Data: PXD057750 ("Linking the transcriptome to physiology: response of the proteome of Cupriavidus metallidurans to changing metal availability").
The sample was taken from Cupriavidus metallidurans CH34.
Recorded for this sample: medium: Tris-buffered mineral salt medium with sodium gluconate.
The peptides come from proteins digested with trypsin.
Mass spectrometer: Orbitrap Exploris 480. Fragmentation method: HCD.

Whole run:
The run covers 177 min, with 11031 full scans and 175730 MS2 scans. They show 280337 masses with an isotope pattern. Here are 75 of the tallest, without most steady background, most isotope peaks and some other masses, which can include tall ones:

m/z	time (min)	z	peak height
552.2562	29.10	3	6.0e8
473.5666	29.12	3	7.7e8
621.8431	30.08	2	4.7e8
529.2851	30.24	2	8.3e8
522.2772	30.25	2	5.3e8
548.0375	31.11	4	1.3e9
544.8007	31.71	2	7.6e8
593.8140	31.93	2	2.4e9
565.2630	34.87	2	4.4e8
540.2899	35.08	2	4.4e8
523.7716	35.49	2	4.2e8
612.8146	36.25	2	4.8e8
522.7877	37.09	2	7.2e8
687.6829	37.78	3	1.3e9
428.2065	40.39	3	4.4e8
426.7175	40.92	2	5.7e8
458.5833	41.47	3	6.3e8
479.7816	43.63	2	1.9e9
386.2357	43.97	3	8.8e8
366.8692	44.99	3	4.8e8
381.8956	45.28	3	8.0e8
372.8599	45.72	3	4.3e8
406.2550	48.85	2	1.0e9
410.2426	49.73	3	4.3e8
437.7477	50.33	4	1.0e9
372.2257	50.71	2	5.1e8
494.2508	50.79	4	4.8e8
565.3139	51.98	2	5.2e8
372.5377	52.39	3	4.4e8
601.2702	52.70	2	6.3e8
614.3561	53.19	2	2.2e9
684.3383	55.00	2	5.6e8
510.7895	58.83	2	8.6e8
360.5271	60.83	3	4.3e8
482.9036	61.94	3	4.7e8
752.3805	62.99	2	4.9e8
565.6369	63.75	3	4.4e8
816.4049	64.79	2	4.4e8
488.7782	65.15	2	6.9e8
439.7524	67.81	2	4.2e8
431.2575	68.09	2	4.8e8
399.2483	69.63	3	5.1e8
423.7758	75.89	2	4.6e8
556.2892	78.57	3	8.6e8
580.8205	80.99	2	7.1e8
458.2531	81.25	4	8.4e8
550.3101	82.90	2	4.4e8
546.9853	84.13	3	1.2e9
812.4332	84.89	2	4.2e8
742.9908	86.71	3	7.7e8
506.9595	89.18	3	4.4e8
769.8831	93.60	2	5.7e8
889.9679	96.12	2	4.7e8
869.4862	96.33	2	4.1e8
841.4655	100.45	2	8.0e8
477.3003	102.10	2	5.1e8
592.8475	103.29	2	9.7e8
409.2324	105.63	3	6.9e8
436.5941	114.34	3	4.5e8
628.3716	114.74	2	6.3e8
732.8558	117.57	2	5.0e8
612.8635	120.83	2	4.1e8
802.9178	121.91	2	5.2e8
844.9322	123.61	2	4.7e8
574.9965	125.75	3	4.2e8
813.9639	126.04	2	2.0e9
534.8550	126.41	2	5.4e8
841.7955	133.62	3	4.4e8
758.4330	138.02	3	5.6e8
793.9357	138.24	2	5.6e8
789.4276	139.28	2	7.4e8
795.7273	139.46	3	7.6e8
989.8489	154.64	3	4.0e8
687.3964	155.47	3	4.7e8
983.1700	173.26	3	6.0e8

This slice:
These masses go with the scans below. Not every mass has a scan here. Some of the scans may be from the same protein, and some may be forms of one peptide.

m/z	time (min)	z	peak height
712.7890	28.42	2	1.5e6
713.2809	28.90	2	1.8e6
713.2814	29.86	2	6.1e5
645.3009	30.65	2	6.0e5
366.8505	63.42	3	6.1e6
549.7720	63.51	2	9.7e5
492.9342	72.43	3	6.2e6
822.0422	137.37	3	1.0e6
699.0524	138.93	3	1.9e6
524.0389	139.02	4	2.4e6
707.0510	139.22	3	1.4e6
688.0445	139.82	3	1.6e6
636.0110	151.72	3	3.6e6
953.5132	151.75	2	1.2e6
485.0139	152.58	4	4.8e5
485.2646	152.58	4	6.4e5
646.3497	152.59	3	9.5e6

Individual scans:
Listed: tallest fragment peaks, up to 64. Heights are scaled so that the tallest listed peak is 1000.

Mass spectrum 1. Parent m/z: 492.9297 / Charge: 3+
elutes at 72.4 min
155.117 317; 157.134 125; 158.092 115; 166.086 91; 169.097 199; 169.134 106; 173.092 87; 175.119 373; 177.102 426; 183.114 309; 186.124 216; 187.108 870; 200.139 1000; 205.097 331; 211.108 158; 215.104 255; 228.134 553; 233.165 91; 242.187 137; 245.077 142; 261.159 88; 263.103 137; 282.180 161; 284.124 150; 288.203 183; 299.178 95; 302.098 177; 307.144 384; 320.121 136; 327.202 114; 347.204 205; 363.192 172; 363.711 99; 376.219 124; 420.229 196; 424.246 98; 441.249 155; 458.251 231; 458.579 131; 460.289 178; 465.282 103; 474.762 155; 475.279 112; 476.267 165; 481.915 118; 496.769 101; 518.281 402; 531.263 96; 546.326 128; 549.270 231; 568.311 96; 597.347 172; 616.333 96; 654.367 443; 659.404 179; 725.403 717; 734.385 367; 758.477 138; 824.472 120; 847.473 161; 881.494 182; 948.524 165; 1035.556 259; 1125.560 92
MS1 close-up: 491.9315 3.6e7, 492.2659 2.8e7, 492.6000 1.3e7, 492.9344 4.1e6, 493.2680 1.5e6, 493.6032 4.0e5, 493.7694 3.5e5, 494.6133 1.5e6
ID: NLDVSTLK(cam)ELC(cam)K, fairly high, 90%
Protein: Oligoribonuclease (orn, Q1LK75)
Ion assignments: 200.139 [a2]; 211.108 [b2-NH3]; 228.134 [b2]; 307.144 [y2]; 420.229 [y3]; 424.246 [y6++]; 474.762 [y7++]; 518.281 [y8++]; 531.263 [y4-H2O]; 549.270 [y4]; 616.333 [y10-H2O++]; 734.385 [y5]; 847.473 [y6]; 948.524 [y7]; 1035.556 [y8]

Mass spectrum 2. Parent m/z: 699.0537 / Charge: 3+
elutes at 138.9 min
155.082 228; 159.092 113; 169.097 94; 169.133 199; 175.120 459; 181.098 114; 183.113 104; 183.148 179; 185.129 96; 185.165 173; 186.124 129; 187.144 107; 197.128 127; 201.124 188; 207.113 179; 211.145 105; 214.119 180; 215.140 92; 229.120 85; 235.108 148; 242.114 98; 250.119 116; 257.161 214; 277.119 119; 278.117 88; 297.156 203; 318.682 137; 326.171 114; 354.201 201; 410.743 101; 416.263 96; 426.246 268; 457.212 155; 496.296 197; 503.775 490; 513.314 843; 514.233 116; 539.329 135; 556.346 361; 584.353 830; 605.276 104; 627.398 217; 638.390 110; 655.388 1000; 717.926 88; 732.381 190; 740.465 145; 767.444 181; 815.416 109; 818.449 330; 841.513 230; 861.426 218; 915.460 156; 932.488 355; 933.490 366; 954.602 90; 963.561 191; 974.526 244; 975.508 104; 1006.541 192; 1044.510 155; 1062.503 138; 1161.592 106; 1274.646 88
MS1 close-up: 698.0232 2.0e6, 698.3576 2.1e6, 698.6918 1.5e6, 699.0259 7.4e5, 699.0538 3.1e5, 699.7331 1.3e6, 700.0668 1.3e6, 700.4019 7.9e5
ID: RQLHTALADILESVEELR picked at isotope +2, fairly high, 90%
Protein: Oligoribonuclease (orn, Q1LK75)
Ion assignments: 175.120 [y1]; 318.682 [b5++]; 354.201 [b6++]; 410.743 [b7++]; 503.775 [b9++]; 732.381 [y6]; 861.426 [y7]; 974.526 [y8]; 1006.541 [b9]

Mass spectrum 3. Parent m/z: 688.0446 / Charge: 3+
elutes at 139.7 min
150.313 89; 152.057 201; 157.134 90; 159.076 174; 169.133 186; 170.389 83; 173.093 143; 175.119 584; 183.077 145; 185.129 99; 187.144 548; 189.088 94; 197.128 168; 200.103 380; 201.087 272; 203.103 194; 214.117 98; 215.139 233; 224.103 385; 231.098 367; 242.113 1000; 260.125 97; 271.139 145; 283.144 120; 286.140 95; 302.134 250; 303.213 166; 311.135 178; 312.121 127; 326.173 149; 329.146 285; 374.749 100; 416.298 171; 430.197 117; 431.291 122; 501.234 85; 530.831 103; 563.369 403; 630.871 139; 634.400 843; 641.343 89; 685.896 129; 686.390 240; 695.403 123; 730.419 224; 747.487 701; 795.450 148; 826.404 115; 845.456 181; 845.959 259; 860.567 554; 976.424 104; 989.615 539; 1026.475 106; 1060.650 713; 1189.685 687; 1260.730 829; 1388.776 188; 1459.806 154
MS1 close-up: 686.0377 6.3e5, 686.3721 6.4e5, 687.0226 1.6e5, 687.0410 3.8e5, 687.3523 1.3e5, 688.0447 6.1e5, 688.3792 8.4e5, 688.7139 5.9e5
ID: ASTLTEAQAEAELLAFLKR, high, 99%
Protein: Oligoribonuclease (orn, Q1LK75)
Ion assignments: 157.134 [internal LA-CO]; 159.076 [b2]; 173.093 [internal EA-CO]; 175.119 [y1]; 183.077 [internal EA-H2O]; 185.129 [internal LA]; 187.144 [internal TL-CO]; 189.088 [internal ST]; 197.128 [internal TL-H2O]; 200.103 [internal AQ]; 201.087 [internal EA]; 203.103 [internal TE-CO]; 215.139 [internal TL]; 231.098 [internal TE]; 242.113 [b3-H2O]; 260.125 [b3]; 271.139 [internal AQA]; 302.134 [internal TEA]; 303.213 [y2]; 311.135 [internal EAQ-H2O]; 329.146 [internal EAQ]; 416.298 [y3]; 530.831 [y9++]; 563.369 [y4]; 630.871 [y11++]; 634.400 [y5]; 685.896 [y12-H2O++]; 686.390 [y12-NH3++]; 730.419 [y13++]; 747.487 [y6]; 845.456 [y15++]; 845.959 [y15++ M+1]; 860.567 [y7]; 989.615 [y8]; 1060.650 [y9]; 1189.685 [y10]; 1260.730 [y11]; 1388.776 [y12]; 1459.806 [y13]

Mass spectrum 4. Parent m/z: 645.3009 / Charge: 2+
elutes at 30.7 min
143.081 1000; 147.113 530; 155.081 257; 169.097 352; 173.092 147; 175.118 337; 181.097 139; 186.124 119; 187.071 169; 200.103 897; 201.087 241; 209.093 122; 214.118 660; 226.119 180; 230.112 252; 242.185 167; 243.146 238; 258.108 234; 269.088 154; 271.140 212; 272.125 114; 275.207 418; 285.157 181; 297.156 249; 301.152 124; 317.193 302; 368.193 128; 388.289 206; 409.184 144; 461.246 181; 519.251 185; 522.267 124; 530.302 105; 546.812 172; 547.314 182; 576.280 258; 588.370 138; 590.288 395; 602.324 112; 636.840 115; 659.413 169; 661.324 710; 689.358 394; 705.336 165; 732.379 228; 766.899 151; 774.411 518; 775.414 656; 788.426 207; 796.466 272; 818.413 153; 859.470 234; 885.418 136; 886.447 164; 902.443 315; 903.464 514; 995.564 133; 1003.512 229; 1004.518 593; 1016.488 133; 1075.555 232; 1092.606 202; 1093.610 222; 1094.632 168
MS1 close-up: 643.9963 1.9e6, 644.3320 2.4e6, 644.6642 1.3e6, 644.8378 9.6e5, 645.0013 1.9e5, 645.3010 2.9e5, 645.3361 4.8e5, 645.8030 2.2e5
ID: EDGEAVIDTQGR, fairly high, 90%
Protein: Arsenate reductase (arsC1, Q1LRL1)
Ion assignments: 175.118 [y1]; 461.246 [y4]; 576.280 [y5]; 689.358 [y6]; 788.426 [y7]; 859.470 [y8]
Probable co-eluting peptide: AAAATQLAASDAAR, charge 2, m/z 644.34; its peaks: 143.081 [b2]; 214.118 [b3]; 285.157 [b4]; 317.193 [y3]; 519.251 [y5]; 590.288 [y6]; 661.324 [y7]; 774.411 [y8]; 1003.512 [y10]

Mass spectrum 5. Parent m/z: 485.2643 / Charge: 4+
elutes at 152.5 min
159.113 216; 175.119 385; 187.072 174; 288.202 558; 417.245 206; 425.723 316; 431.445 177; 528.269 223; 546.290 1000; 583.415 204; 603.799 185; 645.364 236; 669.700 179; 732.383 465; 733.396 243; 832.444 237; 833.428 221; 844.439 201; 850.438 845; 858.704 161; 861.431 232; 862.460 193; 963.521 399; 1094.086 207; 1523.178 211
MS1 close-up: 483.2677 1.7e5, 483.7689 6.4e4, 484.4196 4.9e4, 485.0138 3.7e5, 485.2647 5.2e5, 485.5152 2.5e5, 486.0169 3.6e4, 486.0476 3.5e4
ID: QLHTALADILESVEELR picked at isotope +1, high, 99%
Protein: Oligoribonuclease (orn, Q1LK75)
Ion assignments: 175.119 [y1]; 187.072 [internal AD]; 288.202 [y2]; 417.245 [y3]; 425.723 [b8++]; 528.269 [y4-H2O]; 546.290 [y4]; 645.364 [y5]; 732.383 [y6]; 850.438 [b8]; 861.431 [y7]; 963.521 [b9]

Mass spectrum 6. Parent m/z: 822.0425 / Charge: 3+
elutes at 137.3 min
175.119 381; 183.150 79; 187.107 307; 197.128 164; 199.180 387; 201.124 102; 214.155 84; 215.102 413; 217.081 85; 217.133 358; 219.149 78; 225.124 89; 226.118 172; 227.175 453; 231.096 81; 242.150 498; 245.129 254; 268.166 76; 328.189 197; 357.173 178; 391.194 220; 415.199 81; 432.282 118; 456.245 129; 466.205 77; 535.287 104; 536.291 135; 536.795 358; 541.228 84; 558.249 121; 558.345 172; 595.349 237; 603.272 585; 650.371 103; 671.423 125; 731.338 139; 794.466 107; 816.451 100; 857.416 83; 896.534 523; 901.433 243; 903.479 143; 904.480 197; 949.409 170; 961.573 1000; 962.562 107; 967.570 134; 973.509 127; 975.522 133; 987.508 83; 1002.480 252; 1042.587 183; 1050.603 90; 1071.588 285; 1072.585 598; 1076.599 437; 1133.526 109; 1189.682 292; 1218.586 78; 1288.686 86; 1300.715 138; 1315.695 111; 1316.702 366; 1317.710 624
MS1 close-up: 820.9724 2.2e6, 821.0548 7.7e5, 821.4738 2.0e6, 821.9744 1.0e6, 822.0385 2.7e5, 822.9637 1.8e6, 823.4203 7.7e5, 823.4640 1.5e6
ID: SENNLVWLDMEMTGLQPDTDR, fairly high, 90%
Protein: Oligoribonuclease (orn, Q1LK75)
Ion assignments: 175.119 [y1]; 217.081 [b2]; 391.194 [y3]; 541.228 [b5-NH3]; 558.249 [b5]; 603.272 [y5]; 731.338 [y6]; 901.433 [y8]; 1002.480 [y9]; 1133.526 [y10]
Probable co-eluting peptide: DVIQLDPGLVYTALK, charge 2, m/z 822.97; its peaks: 215.102 [b2]; 328.189 [b3]; 432.282 [y4]; 456.245 [b4]; 961.573 [y9]; 1076.599 [y10]; 1189.682 [y11]

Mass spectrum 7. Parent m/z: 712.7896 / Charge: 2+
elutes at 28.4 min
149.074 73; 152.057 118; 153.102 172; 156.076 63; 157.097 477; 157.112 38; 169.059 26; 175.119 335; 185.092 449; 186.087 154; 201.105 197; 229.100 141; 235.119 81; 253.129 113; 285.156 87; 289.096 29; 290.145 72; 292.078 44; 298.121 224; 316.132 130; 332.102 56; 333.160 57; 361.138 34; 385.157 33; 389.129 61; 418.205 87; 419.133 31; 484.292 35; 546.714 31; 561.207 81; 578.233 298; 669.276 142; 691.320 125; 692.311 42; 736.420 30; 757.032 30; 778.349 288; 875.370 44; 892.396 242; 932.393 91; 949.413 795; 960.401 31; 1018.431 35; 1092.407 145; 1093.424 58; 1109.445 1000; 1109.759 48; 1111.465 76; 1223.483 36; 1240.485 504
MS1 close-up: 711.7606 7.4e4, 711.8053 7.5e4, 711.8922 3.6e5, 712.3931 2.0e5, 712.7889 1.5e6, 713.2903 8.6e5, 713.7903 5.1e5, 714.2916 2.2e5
ID: SPMC(cam)GNSIC(cam)QDR, high, 99%
Protein: Oligoribonuclease (orn, Q1LK75)
Ion assignments: 157.097 [a2]; 175.119 [y1]; 185.092 [b2]; 201.105 [internal PM-CO]; 229.100 [internal PM]; 289.096 [internal C(cam)Q]; 290.145 [y2]; 292.078 [internal MC(cam)]; 298.121 [b3-H2O]; 316.132 [b3]; 332.102 [internal C(cam)GN]; 389.129 [internal PMC(cam)]; 418.205 [y3]; 419.133 [internal C(cam)GNS]; 546.714 [y9-NH3++]; 561.207 [y4-NH3]; 578.233 [y4]; 669.276 [y11++]; 691.320 [y5]; 778.349 [y6]; 875.370 [y7-NH3]; 892.396 [y7]; 932.393 [y8-NH3]; 949.413 [y8]; 1092.407 [y9-NH3]; 1109.445 [y9]; 1240.485 [y10]

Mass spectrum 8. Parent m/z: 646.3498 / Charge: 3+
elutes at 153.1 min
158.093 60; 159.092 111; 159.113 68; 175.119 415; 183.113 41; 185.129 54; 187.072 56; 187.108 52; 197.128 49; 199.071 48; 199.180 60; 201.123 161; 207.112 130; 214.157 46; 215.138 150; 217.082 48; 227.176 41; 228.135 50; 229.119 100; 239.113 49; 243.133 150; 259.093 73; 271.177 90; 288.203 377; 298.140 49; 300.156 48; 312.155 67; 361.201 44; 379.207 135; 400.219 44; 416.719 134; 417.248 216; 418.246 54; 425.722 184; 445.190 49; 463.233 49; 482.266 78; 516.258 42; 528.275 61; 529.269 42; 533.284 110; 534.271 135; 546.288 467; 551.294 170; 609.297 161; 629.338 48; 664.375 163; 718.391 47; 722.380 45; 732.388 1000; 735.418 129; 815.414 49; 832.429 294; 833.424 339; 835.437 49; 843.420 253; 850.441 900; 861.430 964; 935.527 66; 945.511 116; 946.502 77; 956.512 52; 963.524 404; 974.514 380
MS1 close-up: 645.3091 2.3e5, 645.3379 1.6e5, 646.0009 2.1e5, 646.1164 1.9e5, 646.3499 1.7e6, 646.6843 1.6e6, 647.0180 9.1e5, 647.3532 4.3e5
ID: QLHTALADILESVEELR, high, 99%
Protein: Oligoribonuclease (orn, Q1LK75)
Ion assignments: 158.093 [y1-NH3]; 159.113 [internal SV-CO]; 175.119 [y1]; 185.129 [internal AL]; 187.072 [internal AD]; 187.108 [internal SV]; 199.071 [internal ES-H2O]; 199.180 [internal IL-CO]; 201.123 [internal DI-CO]; 214.157 [a2]; 215.138 [internal LE-CO]; 217.082 [internal ES]; 227.176 [internal IL]; 229.119 [internal DI]; 239.113 [internal HT]; 243.133 [internal LE]; 259.093 [internal EE]; 271.177 [y2-NH3]; 288.203 [y2]; 300.156 [internal LAD]; 361.201 [b3-H2O]; 379.207 [b3]; 400.219 [y3-NH3]; 416.719 [b8-H2O++]; 417.248 [y3]; 425.722 [b8++]; 445.190 [internal ESVE]; 463.233 [b4-NH3]; 482.266 [b9++]; 528.275 [y4-H2O]; 533.284 [b5-H2O]; 534.271 [b5-NH3]; 546.288 [y4]; 551.294 [b5]; 664.375 [b6]; 718.391 [b7-NH3]; 732.388 [y6]; 735.418 [b7]; 832.429 [b8-H2O]; 843.420 [y7-H2O]; 850.441 [b8]; 861.430 [y7]; 935.527 [a9]; 945.511 [b9-H2O]; 946.502 [b9-NH3]; 956.512 [y8-H2O]; 963.524 [b9]; 974.514 [y8]

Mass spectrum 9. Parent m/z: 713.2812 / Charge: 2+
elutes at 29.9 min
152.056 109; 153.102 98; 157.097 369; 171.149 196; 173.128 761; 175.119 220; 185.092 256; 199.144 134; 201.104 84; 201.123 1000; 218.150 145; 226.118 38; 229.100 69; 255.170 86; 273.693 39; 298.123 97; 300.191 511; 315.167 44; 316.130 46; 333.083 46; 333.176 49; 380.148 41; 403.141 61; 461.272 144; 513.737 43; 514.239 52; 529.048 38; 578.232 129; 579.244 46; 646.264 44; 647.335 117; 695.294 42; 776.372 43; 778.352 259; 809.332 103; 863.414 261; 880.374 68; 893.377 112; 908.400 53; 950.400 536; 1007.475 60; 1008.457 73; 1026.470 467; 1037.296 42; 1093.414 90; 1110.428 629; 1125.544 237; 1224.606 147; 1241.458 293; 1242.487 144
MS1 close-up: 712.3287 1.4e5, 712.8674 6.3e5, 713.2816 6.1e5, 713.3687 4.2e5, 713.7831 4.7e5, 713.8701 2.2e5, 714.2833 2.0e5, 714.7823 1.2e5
Compared with scan 7, this peptide measures about 0.98 Da heavier. The peaks in common include that scan's b2, b3, y1, y4 and y6. Shifted by that mass: that scan's y7 to 893.377, y8 to 950.400, y9 to 1110.428, y10 to 1241.458.
ID: SPMC(cam)GN(deam)SIC(cam)QDR, high, 99%
Protein: Oligoribonuclease (orn, Q1LK75)
Ion assignments: 157.097 [a2]; 175.119 [y1]; 185.092 [b2]; 298.123 [b3-H2O]; 316.130 [b3]; 333.083 [internal C(cam)GN(deam)]; 578.232 [y4]; 778.352 [y6]; 893.377 [y7]; 950.400 [y8]; 1093.414 [y9-NH3]; 1110.428 [y9]; 1241.458 [y10]

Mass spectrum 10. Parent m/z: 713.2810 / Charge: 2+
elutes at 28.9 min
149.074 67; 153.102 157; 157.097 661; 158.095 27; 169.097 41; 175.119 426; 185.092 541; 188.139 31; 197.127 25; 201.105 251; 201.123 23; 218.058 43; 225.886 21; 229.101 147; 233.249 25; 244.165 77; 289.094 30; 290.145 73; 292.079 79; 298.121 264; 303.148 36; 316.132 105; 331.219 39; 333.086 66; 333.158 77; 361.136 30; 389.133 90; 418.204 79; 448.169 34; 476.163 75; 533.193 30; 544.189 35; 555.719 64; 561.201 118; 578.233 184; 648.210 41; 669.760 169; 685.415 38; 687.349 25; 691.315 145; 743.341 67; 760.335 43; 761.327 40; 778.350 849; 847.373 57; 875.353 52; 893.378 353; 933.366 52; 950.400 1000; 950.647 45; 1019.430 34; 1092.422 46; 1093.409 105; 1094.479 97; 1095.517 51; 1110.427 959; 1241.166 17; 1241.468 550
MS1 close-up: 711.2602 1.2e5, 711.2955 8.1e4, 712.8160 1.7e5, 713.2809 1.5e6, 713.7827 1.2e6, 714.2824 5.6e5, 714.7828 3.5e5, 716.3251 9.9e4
Same precursor as scan 9. Recurring here: that scan's b3, y1, y4, y6, y7, y8, y9 and y10.
ID: SPMC(cam)GN(deam)SIC(cam)QDR, high, 99%
Protein: Oligoribonuclease (orn, Q1LK75)
Ion assignments: 157.097 [a2]; 158.095 [y1-NH3]; 175.119 [y1]; 185.092 [b2]; 201.105 [internal PM-CO]; 201.123 [internal SI]; 218.058 [internal C(cam)G]; 229.101 [internal PM]; 289.094 [internal C(cam)Q]; 290.145 [y2]; 292.079 [internal MC(cam)]; 298.121 [b3-H2O]; 316.132 [b3]; 333.086 [internal C(cam)GN(deam)]; 389.133 [internal PMC(cam)]; 418.204 [y3]; 448.169 [a4]; 476.163 [b4]; 555.719 [y9++]; 578.233 [y4]; 648.210 [b6]; 669.760 [y11++]; 691.315 [y5]; 760.335 [y6-H2O]; 761.327 [y6-NH3]; 778.350 [y6]; 893.378 [y7]; 933.366 [y8-NH3]; 950.400 [y8]; 1092.422 [y9-H2O]; 1093.409 [y9-NH3]; 1110.427 [y9]; 1241.468 [y10]

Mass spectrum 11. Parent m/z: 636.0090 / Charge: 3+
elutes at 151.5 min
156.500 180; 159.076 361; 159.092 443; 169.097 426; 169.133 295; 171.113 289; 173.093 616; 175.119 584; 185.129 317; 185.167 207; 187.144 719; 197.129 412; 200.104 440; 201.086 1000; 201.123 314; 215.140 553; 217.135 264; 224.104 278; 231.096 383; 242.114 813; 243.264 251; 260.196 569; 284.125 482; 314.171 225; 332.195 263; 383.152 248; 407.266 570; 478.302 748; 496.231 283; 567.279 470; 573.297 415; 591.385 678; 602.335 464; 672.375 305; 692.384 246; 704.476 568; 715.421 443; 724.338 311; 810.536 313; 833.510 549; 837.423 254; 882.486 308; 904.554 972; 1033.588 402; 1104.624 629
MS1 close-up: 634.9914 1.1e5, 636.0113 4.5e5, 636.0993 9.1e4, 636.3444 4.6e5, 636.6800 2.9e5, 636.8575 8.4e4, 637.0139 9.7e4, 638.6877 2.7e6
Compared with scan 3, this peptide measures about 156.11 Da lighter. Shared peaks include scan 3's b2. Moved by the same mass: scan 3's y3 to 260.196 (y2 here), y4 to 407.266 (y3 here), y5 to 478.302 (y4 here), y6 to 591.385 (y5 here), y7 to 704.476 (y6 here).
ID: ASTLTEAQAEAELLAFLK, high, 99%
Protein: Oligoribonuclease (orn, Q1LK75)
Ion assignments: 159.076 [b2]; 242.114 [b3-H2O]; 260.196 [y2]; 314.171 [internal AEL]; 332.195 [internal LAF]; 407.266 [y3]; 478.302 [y4]; 591.385 [y5]; 704.476 [y6]; 833.510 [y7]; 904.554 [y8]; 1033.588 [y9]; 1104.624 [y10]

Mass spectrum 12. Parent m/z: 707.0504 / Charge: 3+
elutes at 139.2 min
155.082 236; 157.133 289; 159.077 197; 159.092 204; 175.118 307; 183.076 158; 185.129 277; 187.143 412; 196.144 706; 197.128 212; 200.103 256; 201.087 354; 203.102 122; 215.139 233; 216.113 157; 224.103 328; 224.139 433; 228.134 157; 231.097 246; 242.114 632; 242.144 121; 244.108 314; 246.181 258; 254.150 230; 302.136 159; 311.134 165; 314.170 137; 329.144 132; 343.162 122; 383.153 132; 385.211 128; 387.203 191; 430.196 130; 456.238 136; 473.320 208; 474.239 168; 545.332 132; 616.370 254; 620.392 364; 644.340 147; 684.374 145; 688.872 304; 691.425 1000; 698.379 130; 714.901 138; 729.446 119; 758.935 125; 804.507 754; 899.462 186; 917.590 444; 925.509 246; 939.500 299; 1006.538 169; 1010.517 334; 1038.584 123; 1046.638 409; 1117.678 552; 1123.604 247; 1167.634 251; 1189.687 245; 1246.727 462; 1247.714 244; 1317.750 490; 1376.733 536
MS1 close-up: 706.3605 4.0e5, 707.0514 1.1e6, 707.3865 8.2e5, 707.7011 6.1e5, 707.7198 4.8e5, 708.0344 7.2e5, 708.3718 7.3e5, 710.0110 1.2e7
Compared with scan 3, this peptide measures about 57.02 Da heavier. Recurring here: that scan's b2 and y1. Moved by the same mass: scan 3's y3 to 473.320, y4 to 620.392, y5 to 691.425, y6 to 804.507, y7 to 917.590.
ID: ASTLTEAQAEAELLAFLK(cam)R, medium, 75%
Protein: Oligoribonuclease (orn, Q1LK75), if the peptide is right
Ion assignments: 159.077 [b2]; 175.118 [y1]; 242.114 [b3-H2O]; 302.136 [internal TEA]; 311.134 [internal EAQ-H2O]; 314.170 [internal AEL]; 329.144 [internal EAQ]; 430.196 [internal TEAQ]; 456.238 [b5-H2O]; 473.320 [y3]; 620.392 [y4]; 691.425 [y5]; 714.901 [y12-NH3++]; 758.935 [y13++]; 804.507 [y6]; 917.590 [y7]; 1046.638 [y8]; 1117.678 [y9]; 1246.727 [y10]; 1317.750 [y11]

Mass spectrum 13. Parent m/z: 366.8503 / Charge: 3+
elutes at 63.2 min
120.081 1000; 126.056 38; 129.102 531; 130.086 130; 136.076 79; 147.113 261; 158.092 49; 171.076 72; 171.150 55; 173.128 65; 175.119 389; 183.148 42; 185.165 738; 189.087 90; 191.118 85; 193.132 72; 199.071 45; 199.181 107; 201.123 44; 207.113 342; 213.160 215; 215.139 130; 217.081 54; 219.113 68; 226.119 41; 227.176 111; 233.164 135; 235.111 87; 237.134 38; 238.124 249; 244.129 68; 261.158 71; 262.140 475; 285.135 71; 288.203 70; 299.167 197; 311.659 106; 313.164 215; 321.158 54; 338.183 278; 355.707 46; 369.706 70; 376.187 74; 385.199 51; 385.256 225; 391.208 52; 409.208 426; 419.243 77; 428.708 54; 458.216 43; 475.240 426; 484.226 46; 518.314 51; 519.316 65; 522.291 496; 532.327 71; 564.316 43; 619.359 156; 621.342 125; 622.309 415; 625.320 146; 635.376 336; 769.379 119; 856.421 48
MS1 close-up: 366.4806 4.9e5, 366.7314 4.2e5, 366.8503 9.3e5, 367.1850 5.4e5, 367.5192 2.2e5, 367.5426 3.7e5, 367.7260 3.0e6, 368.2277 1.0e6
ID: LESFFHYR, high, 99%
Protein: Oligoribonuclease (orn, Q1LK75)
Ion assignments: 120.081 [immonium F]; 136.076 [immonium Y]; 158.092 [y1-NH3]; 175.119 [y1]; 215.139 [a2]; 238.124 [y3++]; 311.659 [y4++]; 321.158 [y2-NH3]; 338.183 [y2]; 428.708 [y6++]; 458.216 [y3-NH3]; 475.240 [y3]; 484.226 [y7-H2O++]; 622.309 [y4]; 769.379 [y5]; 856.421 [y6]

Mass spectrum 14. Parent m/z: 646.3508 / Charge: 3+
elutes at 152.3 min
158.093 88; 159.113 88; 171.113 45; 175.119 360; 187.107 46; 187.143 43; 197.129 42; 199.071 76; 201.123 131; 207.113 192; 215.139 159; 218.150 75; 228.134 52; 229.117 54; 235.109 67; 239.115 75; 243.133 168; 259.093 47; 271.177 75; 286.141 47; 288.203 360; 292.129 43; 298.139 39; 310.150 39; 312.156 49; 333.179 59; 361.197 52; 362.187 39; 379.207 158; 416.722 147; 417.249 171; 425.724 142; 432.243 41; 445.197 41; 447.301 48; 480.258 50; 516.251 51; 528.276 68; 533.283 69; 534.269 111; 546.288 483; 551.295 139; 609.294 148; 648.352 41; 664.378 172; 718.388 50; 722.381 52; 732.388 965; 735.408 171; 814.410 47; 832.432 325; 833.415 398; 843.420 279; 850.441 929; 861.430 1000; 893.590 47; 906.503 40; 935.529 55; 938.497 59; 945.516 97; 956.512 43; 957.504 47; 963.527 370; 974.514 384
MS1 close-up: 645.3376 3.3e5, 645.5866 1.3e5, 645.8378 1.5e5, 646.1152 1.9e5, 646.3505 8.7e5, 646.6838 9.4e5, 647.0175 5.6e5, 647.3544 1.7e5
The same precursor as scan 8. Recurring here: scan 8's b9, y1, y2, y3, y4, y6, y7 and y8.
ID: QLHTALADILESVEELR, high, 99%
Protein: Oligoribonuclease (orn, Q1LK75)
Ion assignments: 158.093 [y1-NH3]; 159.113 [internal SV-CO]; 175.119 [y1]; 187.107 [internal SV]; 201.123 [internal DI-CO]; 215.139 [internal LE-CO]; 229.117 [internal DI]; 239.115 [internal HT]; 243.133 [internal LE]; 259.093 [internal EE]; 271.177 [y2-NH3]; 288.203 [y2]; 310.150 [internal HTA]; 361.197 [b3-H2O]; 379.207 [b3]; 416.722 [b8-H2O++]; 417.249 [y3]; 425.724 [b8++]; 480.258 [b4]; 528.276 [y4-H2O]; 533.283 [b5-H2O]; 534.269 [b5-NH3]; 546.288 [y4]; 551.295 [b5]; 664.378 [b6]; 718.388 [b7-NH3]; 732.388 [y6]; 735.408 [b7]; 832.432 [b8-H2O]; 833.415 [b8-NH3]; 843.420 [y7-H2O]; 850.441 [b8]; 861.430 [y7]; 935.529 [a9]; 945.516 [b9-H2O]; 956.512 [y8-H2O]; 963.527 [b9]; 974.514 [y8]

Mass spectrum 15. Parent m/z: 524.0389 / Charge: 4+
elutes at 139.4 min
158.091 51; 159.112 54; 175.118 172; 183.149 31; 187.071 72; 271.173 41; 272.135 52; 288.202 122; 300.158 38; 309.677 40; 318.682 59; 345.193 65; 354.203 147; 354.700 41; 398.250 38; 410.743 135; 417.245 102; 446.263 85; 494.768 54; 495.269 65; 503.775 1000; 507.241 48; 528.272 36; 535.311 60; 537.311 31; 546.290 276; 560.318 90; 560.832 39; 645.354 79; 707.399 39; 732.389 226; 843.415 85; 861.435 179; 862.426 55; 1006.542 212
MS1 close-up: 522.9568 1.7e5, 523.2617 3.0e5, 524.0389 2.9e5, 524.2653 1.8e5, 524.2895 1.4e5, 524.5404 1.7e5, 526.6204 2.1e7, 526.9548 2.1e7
Against scan 14, this peptide measures about 156.10 Da heavier. Recurring here: scan 14's y1, y2, y3, y4, y6 and y7. Moved by the same mass, divided by the ion's charge: scan 14's b3 to 535.311 (b4 here), b5 to 707.399 (b6 here), b8 to 1006.542 (b9 here), b8++ to 503.775 (b9++ here).
ID: RQLHTALADILESVEELR, high, 99%
Protein: Oligoribonuclease (orn, Q1LK75)
Ion assignments: 158.091 [y1-NH3]; 175.118 [y1]; 187.071 [internal AD]; 271.173 [y2-NH3]; 288.202 [y2]; 300.158 [internal LAD]; 309.677 [b5-H2O++]; 318.682 [b5++]; 345.193 [b6-H2O++]; 354.203 [b6++]; 398.250 [b3]; 410.743 [b7++]; 417.245 [y3]; 446.263 [b8++]; 494.768 [b9-H2O++]; 495.269 [b9-H2O++ M+1]; 503.775 [b9++]; 528.272 [y4-H2O]; 535.311 [b4]; 546.290 [y4]; 560.318 [b10++]; 645.354 [y5]; 707.399 [b6]; 732.389 [y6]; 843.415 [y7-H2O]; 861.435 [y7]; 1006.542 [b9]

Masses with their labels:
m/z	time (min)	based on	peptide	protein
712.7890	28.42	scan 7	SPMC(cam)GNSIC(cam)QDR	orn
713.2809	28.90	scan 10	SPMC(cam)GN(deam)SIC(cam)QDR	orn
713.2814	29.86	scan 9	SPMC(cam)GN(deam)SIC(cam)QDR	orn
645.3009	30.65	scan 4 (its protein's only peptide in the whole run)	EDGEAVIDTQGR	arsC1 (rests on one peptide)
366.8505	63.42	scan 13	LESFFHYR	orn
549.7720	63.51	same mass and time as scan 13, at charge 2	LESFFHYR	orn
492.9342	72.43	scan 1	NLDVSTLK(cam)ELC(cam)K	orn
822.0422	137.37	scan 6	SENNLVWLDMEMTGLQPDTDR	orn
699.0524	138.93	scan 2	RQLHTALADILESVEELR picked at isotope +2	orn
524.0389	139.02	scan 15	RQLHTALADILESVEELR	orn
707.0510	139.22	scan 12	ASTLTEAQAEAELLAFLK(cam)R (uncertain)	orn, if the peptide is right
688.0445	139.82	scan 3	ASTLTEAQAEAELLAFLKR	orn
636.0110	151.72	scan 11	ASTLTEAQAEAELLAFLK	orn
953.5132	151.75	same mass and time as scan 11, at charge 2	ASTLTEAQAEAELLAFLK	orn
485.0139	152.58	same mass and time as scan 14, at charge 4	QLHTALADILESVEELR	orn
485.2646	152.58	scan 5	QLHTALADILESVEELR picked at isotope +1	orn
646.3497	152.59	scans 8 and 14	QLHTALADILESVEELR	orn

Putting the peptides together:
- Scans 1, 2, 3, 5, 6, 7, 8, 9, 10, 11, 13, 14 and 15: 8 peptides of Oligoribonuclease (orn, Q1LK75). These scans cover residues 11-31, 84-102, 109-120, 130-149 and 162-179 of its 205 residues. Scan 12 may belong here too.